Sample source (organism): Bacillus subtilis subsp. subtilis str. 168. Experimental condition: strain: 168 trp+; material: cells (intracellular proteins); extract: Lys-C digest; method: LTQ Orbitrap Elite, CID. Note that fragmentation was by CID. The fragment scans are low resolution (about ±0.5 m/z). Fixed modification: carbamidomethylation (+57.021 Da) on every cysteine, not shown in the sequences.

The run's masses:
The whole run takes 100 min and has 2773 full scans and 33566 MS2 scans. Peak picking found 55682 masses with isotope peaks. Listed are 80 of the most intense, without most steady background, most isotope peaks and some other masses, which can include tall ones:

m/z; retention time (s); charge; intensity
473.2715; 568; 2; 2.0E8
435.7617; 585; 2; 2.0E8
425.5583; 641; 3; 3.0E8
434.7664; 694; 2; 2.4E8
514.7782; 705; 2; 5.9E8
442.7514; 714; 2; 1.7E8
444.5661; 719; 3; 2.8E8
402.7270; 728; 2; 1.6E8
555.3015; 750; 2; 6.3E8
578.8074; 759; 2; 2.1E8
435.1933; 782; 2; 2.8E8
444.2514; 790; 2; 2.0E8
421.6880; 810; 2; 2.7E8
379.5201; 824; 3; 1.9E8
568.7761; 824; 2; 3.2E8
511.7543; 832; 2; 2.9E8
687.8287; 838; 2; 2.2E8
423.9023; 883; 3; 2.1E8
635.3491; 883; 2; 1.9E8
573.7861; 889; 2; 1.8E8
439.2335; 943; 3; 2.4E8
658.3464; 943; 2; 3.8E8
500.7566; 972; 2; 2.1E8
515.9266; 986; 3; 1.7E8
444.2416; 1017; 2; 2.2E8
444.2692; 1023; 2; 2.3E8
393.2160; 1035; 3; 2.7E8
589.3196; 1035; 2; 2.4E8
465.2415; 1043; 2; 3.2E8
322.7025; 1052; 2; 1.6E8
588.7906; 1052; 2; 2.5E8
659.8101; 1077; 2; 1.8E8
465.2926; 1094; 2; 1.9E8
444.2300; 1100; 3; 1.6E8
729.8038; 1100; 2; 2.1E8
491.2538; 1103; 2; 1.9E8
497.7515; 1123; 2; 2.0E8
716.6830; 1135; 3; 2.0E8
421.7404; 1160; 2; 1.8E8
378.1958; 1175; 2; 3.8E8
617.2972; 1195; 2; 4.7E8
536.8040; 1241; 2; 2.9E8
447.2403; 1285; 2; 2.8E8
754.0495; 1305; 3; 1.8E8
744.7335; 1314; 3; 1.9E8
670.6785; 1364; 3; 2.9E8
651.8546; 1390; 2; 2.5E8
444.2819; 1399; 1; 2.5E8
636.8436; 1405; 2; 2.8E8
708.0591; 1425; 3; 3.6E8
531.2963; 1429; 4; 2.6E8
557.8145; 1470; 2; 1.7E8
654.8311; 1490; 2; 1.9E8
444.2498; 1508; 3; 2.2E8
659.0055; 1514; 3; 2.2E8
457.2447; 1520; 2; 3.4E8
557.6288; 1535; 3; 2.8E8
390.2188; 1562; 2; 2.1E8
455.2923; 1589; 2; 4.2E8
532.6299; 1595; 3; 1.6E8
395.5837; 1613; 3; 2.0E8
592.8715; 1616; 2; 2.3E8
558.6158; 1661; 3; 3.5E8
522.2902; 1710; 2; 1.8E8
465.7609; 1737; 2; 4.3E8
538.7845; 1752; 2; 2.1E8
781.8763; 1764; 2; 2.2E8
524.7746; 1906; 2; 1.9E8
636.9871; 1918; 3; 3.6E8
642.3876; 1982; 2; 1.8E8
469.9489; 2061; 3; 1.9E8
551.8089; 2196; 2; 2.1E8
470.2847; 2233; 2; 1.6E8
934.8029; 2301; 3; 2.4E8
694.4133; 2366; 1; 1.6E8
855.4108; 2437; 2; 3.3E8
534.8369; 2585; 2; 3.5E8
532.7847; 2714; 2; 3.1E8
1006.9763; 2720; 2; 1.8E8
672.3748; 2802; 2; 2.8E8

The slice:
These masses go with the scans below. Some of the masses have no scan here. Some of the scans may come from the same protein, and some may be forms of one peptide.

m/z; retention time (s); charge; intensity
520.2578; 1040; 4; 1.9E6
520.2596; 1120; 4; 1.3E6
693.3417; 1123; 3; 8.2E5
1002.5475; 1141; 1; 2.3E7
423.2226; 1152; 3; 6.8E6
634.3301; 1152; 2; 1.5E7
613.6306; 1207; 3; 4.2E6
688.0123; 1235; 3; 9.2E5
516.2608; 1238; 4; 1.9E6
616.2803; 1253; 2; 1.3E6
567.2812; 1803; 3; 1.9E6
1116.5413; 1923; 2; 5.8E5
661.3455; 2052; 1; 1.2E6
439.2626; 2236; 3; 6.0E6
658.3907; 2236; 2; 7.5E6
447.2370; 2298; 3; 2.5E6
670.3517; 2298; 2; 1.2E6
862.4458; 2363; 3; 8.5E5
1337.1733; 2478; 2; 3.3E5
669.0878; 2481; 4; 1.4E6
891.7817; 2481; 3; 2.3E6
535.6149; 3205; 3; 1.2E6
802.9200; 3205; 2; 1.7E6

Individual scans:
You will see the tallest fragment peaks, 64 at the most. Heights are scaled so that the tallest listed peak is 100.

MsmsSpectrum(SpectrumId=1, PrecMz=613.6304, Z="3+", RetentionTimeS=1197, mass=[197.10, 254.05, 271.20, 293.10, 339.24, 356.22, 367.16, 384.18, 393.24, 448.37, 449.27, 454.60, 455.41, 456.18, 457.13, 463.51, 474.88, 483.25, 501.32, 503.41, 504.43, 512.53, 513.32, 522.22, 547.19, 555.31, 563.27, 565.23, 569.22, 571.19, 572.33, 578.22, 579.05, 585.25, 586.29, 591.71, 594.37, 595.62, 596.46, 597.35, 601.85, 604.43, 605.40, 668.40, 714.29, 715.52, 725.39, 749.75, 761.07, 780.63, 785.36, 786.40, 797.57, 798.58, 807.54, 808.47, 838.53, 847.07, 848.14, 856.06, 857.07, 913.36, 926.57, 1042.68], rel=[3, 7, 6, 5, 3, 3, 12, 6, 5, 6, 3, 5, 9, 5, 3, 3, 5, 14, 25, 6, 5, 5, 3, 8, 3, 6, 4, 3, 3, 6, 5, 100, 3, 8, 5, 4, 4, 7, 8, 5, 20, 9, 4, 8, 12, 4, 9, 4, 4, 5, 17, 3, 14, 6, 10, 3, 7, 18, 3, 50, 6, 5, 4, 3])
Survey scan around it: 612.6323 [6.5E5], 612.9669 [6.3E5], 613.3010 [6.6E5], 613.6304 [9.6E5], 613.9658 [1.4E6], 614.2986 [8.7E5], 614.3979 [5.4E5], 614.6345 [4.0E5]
Interpreted peaks: y5 (585.25), y6 +E (714.29), y7 +A (785.36), y8 +Q (913.36), y14²⁺ (807.54), y15²⁺ +P (856.06), b5 (555.31), b6 +L (668.40), b7 +E (797.57), b8 +E (926.57), b10²⁺ +QA (563.27), b15²⁺ or y15-H2O²⁺ (847.07), y7+i (786.40), b7+i (798.58)
Top candidate: KPDLTLEEQAEEHGDK - 99%
Protein: Adenosine 5'-phosphosulfate reductase 1 (cysH, P94498)

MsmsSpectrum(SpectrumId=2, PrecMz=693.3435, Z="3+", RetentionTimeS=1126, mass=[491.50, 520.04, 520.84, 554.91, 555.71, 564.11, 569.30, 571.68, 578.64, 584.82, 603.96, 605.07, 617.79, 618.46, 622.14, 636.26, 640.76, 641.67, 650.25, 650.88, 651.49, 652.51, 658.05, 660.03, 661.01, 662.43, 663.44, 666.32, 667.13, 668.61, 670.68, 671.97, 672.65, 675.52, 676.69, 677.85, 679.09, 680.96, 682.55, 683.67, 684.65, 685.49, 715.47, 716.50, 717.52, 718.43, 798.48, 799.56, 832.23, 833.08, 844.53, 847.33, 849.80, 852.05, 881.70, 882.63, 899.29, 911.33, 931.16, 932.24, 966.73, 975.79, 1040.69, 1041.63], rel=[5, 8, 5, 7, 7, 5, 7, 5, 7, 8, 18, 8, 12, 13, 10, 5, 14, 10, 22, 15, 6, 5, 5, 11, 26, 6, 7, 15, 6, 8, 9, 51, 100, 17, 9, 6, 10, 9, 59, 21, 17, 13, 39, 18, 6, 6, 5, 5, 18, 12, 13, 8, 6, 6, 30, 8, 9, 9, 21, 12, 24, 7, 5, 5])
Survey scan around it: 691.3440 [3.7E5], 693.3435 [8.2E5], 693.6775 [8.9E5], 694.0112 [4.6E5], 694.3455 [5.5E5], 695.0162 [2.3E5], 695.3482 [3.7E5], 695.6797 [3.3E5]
Interpreted peaks: y6 (618.46), y7 +P (715.47), y8 +E (844.53), y9²⁺ +H (491.50), y10²⁺ +G (520.04), y12²⁺ +IE (640.76), y15²⁺ +RHE (852.05), b6 (798.48), b7 +I (911.33), b8 +E (1040.69), b10²⁺ +GH (617.79), b11²⁺ +E (682.55), b14²⁺ +PMA (832.23), b15²⁺ +V (881.70), b16²⁺ +V (931.16), y7+i (716.50)
Top candidate: M[Oxidation]VERHEIEGHEPMAVVAK - 99%
Protein: Bacilliredoxin BrxB (brxB, P54534)

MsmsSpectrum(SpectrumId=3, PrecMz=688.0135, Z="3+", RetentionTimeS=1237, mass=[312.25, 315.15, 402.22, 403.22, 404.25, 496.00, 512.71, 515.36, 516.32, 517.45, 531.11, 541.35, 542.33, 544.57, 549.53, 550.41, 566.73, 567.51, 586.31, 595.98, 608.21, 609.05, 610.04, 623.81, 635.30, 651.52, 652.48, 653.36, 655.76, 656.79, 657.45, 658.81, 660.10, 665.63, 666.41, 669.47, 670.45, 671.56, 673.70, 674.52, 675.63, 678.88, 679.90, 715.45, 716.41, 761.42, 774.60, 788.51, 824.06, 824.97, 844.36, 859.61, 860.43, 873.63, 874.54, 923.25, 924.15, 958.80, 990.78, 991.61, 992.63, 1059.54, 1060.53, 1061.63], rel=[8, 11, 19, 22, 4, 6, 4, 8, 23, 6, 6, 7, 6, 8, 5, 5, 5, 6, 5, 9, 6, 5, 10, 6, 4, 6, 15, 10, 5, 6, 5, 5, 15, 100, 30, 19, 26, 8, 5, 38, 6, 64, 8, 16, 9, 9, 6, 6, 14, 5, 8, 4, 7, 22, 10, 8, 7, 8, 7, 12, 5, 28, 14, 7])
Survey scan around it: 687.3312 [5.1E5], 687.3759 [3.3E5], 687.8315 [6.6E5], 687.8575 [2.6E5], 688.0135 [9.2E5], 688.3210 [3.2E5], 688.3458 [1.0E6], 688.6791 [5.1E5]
Against scan 2, the neutral mass is about 15.99 Da lighter. The peaks in common include scan 2's y7 and y8. Shifted by that mass, divided by the ion's charge: scan 2's b10²⁺ to 610.04, b11²⁺ to 674.52, b14²⁺ to 824.06, b15²⁺ to 873.63, b16²⁺ to 923.25.
Interpreted peaks: y7 (715.45), y8 +E (844.36), b4 (516.32), b9²⁺ (541.35), b10²⁺ +H (610.04), b11²⁺ +E (674.52), b13²⁺ +PM (788.51), b14²⁺ +A (824.06), b15²⁺ +V (873.63), b16²⁺ +V (923.25), b17²⁺ +A (958.80), b5-H2O (635.30), b11-H2O²⁺ (665.63), b4+i (517.45), y7+i (716.41)
Top candidate: MVERHEIEGHEPMAVVAK - 99%
Protein: Bacilliredoxin BrxB (brxB, P54534)

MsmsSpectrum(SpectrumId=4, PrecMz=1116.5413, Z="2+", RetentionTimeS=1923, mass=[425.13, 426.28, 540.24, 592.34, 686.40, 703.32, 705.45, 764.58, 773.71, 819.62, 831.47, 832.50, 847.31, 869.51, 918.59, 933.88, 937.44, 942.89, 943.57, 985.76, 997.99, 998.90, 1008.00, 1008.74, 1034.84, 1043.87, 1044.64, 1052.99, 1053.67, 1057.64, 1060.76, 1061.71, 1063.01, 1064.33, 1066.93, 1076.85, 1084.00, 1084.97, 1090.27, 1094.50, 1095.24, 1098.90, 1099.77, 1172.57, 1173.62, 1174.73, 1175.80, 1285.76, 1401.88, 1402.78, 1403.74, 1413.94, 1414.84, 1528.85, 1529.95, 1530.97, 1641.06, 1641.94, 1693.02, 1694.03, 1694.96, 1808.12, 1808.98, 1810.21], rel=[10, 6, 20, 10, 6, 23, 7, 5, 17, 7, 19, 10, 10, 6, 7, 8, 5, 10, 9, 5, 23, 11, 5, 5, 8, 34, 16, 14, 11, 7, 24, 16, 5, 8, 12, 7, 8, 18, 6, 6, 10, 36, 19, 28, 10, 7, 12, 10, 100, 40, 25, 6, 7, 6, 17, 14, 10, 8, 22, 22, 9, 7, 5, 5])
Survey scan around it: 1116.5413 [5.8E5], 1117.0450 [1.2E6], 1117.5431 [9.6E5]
Interpreted peaks: y6 (592.34), y7 +I (705.45), y8 +N (819.62), y10 +LQ (1060.76), y11 +D (1175.80), y13 +PE (1401.88), y14 +K (1529.95), y15 +Y (1693.02), y15²⁺ (847.31), y16 +D (1808.12), b5 (540.24), b6 +Y (703.32), b7 +K (831.47), b9 +PE (1057.64), b10 +D (1172.57), b11 +L (1285.76), b12 +Q (1413.94), b13²⁺ +N (764.58), b19²⁺ (1043.87), b6-NH3 (686.40), b7+i (832.50), y10+i (1061.71), b10+i (1173.62), y13+i (1402.78), y14+i (1530.97), y15+i (1694.03), y16+i (1808.98)
Top candidate: THADDYKPEDLQNISSSIAK - 99%
Protein: HIT family protein (hinT, A0AAP2M0A7)

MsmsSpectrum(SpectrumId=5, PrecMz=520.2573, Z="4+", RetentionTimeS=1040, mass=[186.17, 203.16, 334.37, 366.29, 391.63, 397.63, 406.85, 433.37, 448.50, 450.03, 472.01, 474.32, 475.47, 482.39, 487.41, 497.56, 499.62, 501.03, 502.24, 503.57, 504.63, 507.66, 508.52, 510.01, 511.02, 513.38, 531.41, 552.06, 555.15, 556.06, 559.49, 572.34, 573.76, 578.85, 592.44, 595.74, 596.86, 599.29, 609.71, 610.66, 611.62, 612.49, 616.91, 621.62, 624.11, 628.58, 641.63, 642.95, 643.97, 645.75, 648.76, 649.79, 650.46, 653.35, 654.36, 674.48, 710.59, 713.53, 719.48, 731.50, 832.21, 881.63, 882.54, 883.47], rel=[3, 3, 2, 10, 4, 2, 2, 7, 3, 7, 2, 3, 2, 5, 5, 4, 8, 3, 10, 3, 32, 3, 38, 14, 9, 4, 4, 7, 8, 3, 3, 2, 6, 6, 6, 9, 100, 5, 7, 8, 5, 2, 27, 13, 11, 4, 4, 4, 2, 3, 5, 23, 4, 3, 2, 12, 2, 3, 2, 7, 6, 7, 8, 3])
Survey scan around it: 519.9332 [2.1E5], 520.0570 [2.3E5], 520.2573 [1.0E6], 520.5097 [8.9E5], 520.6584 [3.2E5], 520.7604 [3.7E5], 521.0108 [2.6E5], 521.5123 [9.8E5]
Interpreted peaks: y5 (487.41), y7 +PM[Oxidation] (731.50), y7²⁺ (366.29), y9²⁺ +HE (499.62), y11²⁺ +EG (592.44), y16³⁺ (616.91), y17³⁺ +V (649.79), b5 (653.35), b11²⁺ (674.48), b14³⁺ +PM[Oxidation]A (555.15), a2 (203.16)
Top candidate: MVERHEIEGHEPM[Oxidation]AVVAK - 99%
Protein: Bacilliredoxin BrxB (brxB, P54534)

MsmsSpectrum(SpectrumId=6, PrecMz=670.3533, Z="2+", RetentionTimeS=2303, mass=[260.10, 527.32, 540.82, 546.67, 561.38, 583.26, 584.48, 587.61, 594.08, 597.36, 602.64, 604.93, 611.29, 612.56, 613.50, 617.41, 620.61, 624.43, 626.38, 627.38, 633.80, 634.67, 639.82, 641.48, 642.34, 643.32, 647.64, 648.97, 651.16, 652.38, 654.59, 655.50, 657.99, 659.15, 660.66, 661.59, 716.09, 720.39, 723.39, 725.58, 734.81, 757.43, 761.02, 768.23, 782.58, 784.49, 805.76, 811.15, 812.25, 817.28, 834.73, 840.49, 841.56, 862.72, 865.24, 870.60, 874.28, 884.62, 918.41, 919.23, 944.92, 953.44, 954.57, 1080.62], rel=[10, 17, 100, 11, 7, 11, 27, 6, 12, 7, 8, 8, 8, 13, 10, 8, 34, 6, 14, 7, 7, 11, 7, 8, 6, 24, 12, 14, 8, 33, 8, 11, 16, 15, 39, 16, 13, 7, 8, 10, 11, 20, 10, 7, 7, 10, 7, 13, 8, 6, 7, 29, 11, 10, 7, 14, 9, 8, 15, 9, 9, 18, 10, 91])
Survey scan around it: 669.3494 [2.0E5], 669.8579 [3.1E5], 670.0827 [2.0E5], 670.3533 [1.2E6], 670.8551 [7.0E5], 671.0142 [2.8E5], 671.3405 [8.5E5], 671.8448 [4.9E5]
Interpreted peaks: y4 (620.61), y5 +H (757.43), y6 +I (870.60), y8 +PL (1080.62), y8²⁺ (540.82), b2 +VC (260.10), b5 +PLI (583.26), b6 +H (720.39)
Top candidate: VCPLIHWTWK - 98%
Protein: Adenosine 5'-phosphosulfate reductase 1 (cysH, P94498)

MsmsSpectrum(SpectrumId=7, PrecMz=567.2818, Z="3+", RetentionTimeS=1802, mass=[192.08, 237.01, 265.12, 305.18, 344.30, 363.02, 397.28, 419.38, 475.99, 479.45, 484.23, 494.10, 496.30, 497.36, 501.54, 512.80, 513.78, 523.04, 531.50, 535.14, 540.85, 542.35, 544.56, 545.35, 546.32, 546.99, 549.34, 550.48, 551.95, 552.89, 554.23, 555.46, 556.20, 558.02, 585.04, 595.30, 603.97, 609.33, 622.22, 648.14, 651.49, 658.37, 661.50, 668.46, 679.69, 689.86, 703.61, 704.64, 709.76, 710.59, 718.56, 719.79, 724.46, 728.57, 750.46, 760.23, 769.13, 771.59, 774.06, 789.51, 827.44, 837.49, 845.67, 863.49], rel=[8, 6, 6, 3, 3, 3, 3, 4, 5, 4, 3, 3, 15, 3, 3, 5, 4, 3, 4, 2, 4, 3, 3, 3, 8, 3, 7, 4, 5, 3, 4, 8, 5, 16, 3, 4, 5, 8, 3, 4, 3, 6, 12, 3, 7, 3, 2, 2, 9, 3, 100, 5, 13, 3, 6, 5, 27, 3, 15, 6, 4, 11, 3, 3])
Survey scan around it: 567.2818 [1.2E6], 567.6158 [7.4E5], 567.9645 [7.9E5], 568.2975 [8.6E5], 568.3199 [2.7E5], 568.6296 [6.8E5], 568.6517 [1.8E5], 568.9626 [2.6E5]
Interpreted peaks: y4 (496.30), y5 +L (609.33), y4+i (497.36)
Top candidate: TPLSEFGFDPLAYSR - 25%
Protein: PksA (pksA, Q0PEX8), if the peptide is right

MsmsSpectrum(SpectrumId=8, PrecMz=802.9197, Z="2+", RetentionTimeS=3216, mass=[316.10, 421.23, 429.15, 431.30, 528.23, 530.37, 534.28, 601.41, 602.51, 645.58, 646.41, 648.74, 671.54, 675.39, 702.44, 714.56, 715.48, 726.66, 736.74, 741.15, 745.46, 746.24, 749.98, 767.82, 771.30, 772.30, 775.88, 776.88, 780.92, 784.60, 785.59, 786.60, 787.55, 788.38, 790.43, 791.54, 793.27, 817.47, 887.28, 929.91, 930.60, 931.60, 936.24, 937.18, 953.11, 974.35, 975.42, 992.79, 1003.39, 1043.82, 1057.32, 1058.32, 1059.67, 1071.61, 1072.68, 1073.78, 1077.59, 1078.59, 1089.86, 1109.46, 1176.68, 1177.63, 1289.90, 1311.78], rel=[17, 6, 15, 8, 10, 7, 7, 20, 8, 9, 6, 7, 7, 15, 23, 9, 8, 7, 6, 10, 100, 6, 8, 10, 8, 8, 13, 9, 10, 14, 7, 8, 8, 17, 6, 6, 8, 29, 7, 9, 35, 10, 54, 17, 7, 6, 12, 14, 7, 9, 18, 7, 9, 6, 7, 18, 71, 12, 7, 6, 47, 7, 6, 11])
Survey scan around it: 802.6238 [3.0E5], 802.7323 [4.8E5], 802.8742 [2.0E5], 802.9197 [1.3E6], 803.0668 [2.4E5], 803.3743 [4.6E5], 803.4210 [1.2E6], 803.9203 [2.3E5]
Interpreted peaks: y3 +HFK (431.30), y5 +GL (601.41), y6 +T (702.44), y7 +D (817.47), y8 +L (930.60), y9 +F (1077.59), y10 +V (1176.68), y11 +I (1289.90), y11²⁺ (645.58), y13²⁺ +AE (745.46), b3 +DAE (316.10), b4 +I (429.15), b5 +V (528.23), b6 +F (675.39), b7 +L (788.38), b12 (1311.78), y9-H2O (1059.67), y9-H2O²⁺ (530.37), y5+i (602.51), y8+i (931.60), y9+i (1078.59), y10+i (1177.63)
Top candidate: DAEIVFLDTGLHFK - 99%
Protein: Adenosine 5'-phosphosulfate reductase 1 (cysH, P94498)

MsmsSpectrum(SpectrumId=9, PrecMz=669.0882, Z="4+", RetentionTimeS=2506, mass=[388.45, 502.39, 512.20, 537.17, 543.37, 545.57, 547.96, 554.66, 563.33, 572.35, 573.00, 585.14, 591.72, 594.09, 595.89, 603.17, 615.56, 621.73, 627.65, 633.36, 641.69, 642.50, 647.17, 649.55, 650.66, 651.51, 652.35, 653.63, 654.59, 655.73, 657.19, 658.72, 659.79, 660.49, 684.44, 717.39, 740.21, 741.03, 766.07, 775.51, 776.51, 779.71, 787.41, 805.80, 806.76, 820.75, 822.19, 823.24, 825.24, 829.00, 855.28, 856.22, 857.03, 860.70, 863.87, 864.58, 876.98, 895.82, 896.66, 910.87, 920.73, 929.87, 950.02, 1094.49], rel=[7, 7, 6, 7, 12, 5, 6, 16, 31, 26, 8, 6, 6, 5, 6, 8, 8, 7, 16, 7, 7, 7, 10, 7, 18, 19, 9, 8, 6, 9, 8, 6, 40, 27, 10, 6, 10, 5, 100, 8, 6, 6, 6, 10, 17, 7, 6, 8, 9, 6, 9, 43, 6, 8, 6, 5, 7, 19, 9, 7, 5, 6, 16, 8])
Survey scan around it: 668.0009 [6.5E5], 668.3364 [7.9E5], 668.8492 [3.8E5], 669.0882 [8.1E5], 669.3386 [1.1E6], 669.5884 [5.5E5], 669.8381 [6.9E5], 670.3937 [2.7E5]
Interpreted peaks: y7 (775.51), y22³⁺ (825.24), b11²⁺ (655.73), b12²⁺ +G (684.44), b13²⁺ +Y (766.07), b14³⁺ +P (543.37), b17²⁺ +PSS (950.02), b5-NH3 (512.20), y11²⁺ or a6 (572.35)
Top candidate: EATARARDYFEGYPPSSPSFAILK - 90%
Protein: Bacilliredoxin BrxB (brxB, P54534)

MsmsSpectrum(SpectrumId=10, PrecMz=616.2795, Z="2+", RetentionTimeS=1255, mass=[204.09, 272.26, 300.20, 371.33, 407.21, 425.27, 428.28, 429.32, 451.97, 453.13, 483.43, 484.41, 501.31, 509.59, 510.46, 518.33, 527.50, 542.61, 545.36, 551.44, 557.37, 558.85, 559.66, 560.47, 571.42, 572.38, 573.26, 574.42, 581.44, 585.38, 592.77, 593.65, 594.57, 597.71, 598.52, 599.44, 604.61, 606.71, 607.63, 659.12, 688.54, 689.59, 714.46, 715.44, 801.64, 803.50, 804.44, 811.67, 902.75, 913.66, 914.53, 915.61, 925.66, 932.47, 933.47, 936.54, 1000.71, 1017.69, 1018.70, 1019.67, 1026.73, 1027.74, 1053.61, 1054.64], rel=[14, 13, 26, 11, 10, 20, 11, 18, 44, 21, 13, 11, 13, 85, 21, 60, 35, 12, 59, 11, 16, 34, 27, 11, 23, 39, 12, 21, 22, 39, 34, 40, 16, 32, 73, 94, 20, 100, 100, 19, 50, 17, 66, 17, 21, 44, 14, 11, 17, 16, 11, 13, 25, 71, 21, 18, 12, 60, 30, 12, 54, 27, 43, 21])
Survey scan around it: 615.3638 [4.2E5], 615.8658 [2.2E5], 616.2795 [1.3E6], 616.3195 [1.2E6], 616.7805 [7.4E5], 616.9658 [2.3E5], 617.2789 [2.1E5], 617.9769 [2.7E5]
Interpreted peaks: y4 (518.33), y6 +RE (803.50), y7 +E (932.47), b2 +LW (300.20), b3 +E (429.32), b4 +R (585.38), b5 +E (714.46), b7 +PN (925.66), b8 +Q (1053.61), b8²⁺ (527.50), y4-NH3 (501.31), a2 (272.26), a4 (557.37), p-H2O²⁺ (607.63), b5+i (715.44), y6+i (804.44), y7+i (933.47), b8+i (1054.64)
Top candidate: LWEREPNQC - 99%
Protein: Adenosine 5'-phosphosulfate reductase 1 (cysH, P94498)

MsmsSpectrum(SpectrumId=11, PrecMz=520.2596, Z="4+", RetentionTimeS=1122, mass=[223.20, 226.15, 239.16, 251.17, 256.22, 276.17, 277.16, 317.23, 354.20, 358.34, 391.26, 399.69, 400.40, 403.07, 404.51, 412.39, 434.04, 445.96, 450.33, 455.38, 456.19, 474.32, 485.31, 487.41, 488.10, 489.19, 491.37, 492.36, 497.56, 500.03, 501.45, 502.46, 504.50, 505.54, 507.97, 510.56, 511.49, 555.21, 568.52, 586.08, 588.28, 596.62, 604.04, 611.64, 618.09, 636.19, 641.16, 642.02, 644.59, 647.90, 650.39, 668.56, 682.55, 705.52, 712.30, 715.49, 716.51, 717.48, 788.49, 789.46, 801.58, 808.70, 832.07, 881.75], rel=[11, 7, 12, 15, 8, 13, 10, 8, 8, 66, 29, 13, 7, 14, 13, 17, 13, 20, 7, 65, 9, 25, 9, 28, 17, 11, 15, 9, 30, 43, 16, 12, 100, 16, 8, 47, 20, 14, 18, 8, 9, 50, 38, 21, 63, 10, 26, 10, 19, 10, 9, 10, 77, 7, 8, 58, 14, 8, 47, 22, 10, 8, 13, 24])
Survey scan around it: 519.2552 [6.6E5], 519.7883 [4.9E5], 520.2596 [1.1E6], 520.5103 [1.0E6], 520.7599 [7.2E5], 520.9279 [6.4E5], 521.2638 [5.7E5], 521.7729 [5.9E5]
The same neutral mass as scan 2, in a different charge state and at about the same time. Shared peaks include that scan's b10²⁺, b11²⁺, b14²⁺, b15²⁺, y7, y9²⁺ and y12²⁺.
Interpreted peaks: y3 +VAK (317.23), y5 +AV (487.41), y7 +PM (715.49), y9²⁺ +HE (491.37), y12²⁺ +IEG (641.16), y13²⁺ +E (705.52), b6²⁺ (399.69), b10²⁺ (618.09), b11²⁺ +E (682.55), b11³⁺ (455.38), b14²⁺ +PMA (832.07), b15²⁺ +V (881.75), y7²⁺ or b3-H2O (358.34), y7+i (716.51)
Top candidate: M[Oxidation]VERHEIEGHEPMAVVAK - 99%
Protein: Bacilliredoxin BrxB (brxB, P54534)

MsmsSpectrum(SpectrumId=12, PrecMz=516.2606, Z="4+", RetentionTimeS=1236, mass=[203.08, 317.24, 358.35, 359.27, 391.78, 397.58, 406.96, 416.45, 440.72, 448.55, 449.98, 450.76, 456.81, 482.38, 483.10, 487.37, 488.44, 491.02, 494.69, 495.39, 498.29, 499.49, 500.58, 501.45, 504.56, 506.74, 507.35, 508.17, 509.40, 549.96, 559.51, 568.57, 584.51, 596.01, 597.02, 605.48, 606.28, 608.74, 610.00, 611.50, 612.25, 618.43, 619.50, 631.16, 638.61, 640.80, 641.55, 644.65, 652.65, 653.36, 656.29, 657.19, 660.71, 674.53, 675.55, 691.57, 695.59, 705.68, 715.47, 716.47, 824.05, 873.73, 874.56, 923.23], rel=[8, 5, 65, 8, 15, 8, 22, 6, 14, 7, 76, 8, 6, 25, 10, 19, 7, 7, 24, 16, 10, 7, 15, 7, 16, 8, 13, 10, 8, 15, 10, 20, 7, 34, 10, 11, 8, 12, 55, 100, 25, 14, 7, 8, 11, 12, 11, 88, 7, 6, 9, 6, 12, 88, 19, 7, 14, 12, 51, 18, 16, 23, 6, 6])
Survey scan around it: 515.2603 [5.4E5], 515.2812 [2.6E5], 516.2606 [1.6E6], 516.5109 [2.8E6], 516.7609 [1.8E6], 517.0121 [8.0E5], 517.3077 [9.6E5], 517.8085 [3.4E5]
Same neutral mass as scan 3, at another charge and at about the same time. The peaks in common include scan 3's b10²⁺, b11²⁺, b14²⁺, b15²⁺, b16²⁺ and y7.
Interpreted peaks: y3 +VAK (317.24), y4 +V (416.45), y5 +A (487.37), y6 +M (618.43), y7 +P (715.47), y7²⁺ (358.35), y11²⁺ (584.51), y12²⁺ +I (640.80), y13²⁺ +E (705.68), y15³⁺ +RH (568.57), y16³⁺ +E (611.50), y17³⁺ +V (644.65), b5 (653.36), b6²⁺ +E (391.78), b7²⁺ +I (448.55), b10²⁺ +EGH (610.00), b11²⁺ +E (674.53), b11³⁺ (449.98), b14²⁺ +PMA (824.05), b14³⁺ (549.96), b15²⁺ +V (873.73), b16²⁺ +V (923.23), b4-H2O (498.29), a2 (203.08), b12³⁺ or y9-H2O²⁺ (482.38), y5+i (488.44), y6+i (619.50), y7+i (716.47)
Top candidate: MVERHEIEGHEPMAVVAK - 99%
Protein: Bacilliredoxin BrxB (brxB, P54534)

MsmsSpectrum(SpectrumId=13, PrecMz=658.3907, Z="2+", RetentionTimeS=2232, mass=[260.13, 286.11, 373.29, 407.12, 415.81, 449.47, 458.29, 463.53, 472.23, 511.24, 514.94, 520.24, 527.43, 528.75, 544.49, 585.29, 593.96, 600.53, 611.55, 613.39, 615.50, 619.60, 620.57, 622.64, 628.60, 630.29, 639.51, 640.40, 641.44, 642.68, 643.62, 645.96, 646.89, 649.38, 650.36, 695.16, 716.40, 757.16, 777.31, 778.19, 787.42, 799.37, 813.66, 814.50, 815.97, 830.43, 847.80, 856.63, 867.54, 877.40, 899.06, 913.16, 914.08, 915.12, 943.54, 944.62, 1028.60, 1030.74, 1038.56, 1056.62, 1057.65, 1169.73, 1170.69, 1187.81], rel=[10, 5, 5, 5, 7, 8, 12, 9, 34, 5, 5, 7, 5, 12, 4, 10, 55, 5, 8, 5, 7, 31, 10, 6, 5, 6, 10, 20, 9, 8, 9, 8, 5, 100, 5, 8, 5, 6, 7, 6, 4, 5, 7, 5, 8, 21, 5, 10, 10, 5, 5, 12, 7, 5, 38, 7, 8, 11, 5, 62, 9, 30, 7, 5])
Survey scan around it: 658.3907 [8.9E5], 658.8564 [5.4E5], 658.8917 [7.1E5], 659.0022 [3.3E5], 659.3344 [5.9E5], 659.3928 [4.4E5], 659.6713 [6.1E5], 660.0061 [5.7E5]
Interpreted peaks: y2 +LK (260.13), y3 +I (373.29), y5 +NI (600.53), y8 +PGL (867.54), y9 +Y (1030.74), y10²⁺ +R (593.96), b2 +ER (286.11), b6 (716.40), b7 +N (830.43), b8 +I (943.54), b8²⁺ (472.23), b9 +I (1056.62), b9²⁺ (528.75), b10 +L (1169.73), b5-H2O (585.29), b9-H2O (1038.56), a9 (1028.60), p-H2O²⁺ (649.38), b8+i (944.62), b9+i (1057.65), b10+i (1170.69)
Top candidate: ERYPGLNIILK - 99%
Protein: Adenosine 5'-phosphosulfate reductase 1 (cysH, P94498)

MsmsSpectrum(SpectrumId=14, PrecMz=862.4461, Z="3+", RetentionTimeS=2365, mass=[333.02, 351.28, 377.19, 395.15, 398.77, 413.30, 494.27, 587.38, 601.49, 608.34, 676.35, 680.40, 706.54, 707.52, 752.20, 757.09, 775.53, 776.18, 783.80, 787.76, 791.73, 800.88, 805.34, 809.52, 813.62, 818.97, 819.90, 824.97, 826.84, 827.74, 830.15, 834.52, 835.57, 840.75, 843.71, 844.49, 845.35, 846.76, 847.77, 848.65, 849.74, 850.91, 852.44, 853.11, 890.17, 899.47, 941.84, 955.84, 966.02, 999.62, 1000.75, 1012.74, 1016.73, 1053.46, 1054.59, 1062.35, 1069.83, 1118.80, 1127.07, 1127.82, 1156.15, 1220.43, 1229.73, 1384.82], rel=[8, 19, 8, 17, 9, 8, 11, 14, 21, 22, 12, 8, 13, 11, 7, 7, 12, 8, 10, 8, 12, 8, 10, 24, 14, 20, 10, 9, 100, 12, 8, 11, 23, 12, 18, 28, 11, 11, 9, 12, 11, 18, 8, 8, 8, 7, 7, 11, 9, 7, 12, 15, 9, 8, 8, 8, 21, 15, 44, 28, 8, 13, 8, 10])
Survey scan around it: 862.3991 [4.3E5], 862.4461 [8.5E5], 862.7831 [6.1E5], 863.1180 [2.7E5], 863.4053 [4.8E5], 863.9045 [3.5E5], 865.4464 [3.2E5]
Interpreted peaks: y3 +GQ[Deamidated]K (333.02), y6 +NNN[Deamidated] (676.35), y13 (1384.82), y22³⁺ (824.97), b7²⁺ (398.77), b10²⁺ +EFE (601.49), b12²⁺ +PI (706.54), b14²⁺ +GL (791.73), b15²⁺ +N (848.65), b16²⁺ +T (899.47), b17²⁺ +L (955.84), b18²⁺ +N (1012.74), b19²⁺ +N (1069.83), b20²⁺ +N[Deamidated] (1127.07), b22²⁺ +GQ[Deamidated] (1220.43), b4-NH3 or y7²⁺ (395.15)
Top candidate: IARAIRDEFEPIGLNTLNNN[Deamidated]GQ[Deamidated]K - 60% / IARAIRDEFEPIGLNTLNN[Deamidated]N[Deamidated]GQK - 20% / IARAIRDEFEPIGLNTLN[Deamidated]NN[Deamidated]GQK - 10%
The peaks do not settle the modification site.
Protein: HIT family protein (hinT, A0AAP2M0A7)

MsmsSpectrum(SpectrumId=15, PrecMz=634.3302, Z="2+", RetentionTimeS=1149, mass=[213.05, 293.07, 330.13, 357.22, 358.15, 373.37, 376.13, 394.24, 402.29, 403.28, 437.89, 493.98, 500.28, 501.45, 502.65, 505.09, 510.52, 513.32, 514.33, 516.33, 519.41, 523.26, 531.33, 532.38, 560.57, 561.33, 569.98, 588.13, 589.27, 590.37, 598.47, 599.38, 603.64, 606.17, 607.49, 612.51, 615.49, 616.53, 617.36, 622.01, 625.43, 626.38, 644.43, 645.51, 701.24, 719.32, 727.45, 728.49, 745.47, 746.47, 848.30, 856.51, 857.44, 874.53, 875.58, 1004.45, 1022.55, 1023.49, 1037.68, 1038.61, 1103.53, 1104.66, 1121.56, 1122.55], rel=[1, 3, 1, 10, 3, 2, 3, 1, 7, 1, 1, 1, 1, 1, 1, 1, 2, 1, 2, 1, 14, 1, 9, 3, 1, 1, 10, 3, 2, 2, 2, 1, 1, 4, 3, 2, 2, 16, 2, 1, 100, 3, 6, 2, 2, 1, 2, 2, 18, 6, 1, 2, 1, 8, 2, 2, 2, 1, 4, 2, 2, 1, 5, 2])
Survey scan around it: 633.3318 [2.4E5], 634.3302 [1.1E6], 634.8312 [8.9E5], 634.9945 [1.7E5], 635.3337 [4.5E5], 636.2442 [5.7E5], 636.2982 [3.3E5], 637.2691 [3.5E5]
Interpreted peaks: y3 +RVK (402.29), y4 +E (531.33), y5 +I (644.43), y6 +T (745.47), y7 +E (874.53), y8 +Y (1037.68), y8²⁺ (519.41), y9²⁺ +T (569.98), b8 (1022.55), y6-H2O (727.45), b3-H2O (376.13), b5-H2O (606.17), b9-H2O (1103.53), p-H2O²⁺ (625.43), y3+i (403.28), y4+i (532.38), y5+i (645.51), y6+i (746.47), y7+i (875.58), b8+i (1023.49), y8+i (1038.61), b9-H2O+i (1104.66)
Top candidate: ETYETIERVK - 99%
Protein: Adenosine 5'-phosphosulfate reductase 1 (cysH, P94498)

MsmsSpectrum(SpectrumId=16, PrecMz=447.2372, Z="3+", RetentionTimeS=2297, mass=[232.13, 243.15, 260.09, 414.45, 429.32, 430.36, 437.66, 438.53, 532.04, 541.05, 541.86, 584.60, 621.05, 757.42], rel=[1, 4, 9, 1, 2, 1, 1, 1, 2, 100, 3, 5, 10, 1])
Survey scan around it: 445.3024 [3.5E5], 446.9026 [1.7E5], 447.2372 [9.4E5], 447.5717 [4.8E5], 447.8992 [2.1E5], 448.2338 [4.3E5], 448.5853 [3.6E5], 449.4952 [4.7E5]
The same neutral mass as scan 6, at another charge and at about the same time. Shared peaks include scan 6's b2, y5 and y8²⁺.
Interpreted peaks: y5 (757.42), y8²⁺ +PLI (541.05), y9²⁺ +C (621.05), b2 +VC (260.09), b2-NH3 (243.15)
Top candidate: VCPLIHWTWK - 90%
Protein: Adenosine 5'-phosphosulfate reductase 1 (cysH, P94498)

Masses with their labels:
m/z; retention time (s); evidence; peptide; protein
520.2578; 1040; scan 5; MVERHEIEGHEPM[Oxidation]AVVAK; brxB
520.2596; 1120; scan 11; M[Oxidation]VERHEIEGHEPMAVVAK; brxB
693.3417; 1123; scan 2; M[Oxidation]VERHEIEGHEPMAVVAK; brxB
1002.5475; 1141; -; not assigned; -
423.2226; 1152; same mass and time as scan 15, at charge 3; ETYETIERVK; cysH
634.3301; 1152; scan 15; ETYETIERVK; cysH
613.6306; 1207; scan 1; KPDLTLEEQAEEHGDK; cysH
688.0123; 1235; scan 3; MVERHEIEGHEPMAVVAK; brxB
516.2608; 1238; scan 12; MVERHEIEGHEPMAVVAK; brxB
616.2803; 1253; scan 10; LWEREPNQC; cysH
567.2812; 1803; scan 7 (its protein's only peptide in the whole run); TPLSEFGFDPLAYSR (only a guess); pksA, if the peptide is right (rests on one peptide)
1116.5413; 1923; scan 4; THADDYKPEDLQNISSSIAK; hinT
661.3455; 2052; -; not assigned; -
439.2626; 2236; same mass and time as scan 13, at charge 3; ERYPGLNIILK; cysH
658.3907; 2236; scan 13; ERYPGLNIILK; cysH
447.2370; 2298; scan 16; VCPLIHWTWK; cysH
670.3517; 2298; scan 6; VCPLIHWTWK; cysH
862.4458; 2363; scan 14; IARAIRDEFEPIGLNTLNNN[Deamidated]GQ[Deamidated]K (site uncertain); hinT
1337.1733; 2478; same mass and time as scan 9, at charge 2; EATARARDYFEGYPPSSPSFAILK; brxB
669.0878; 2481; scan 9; EATARARDYFEGYPPSSPSFAILK; brxB
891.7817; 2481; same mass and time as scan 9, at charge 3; EATARARDYFEGYPPSSPSFAILK; brxB
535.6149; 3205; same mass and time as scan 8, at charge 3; DAEIVFLDTGLHFK; cysH
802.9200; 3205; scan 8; DAEIVFLDTGLHFK; cysH

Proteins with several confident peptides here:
- Scans 1, 6, 8, 10, 13, 15 and 16: 6 peptides of Adenosine 5'-phosphosulfate reductase 1 (cysH, P94498). These scans cover residues 61-120 and 168-177 of its 233 residues.
- Scans 2, 3, 5, 9, 11 and 12: 2 peptides of Bacilliredoxin BrxB (brxB, P54534). These scans cover residues 86-109 and 116-133 of its 145 residues.
- Scans 4 and 14: 2 peptides of HIT family protein (hinT, A0AAP2M0A7). These scans cover residues 71-93 and 121-140 of its 145 residues.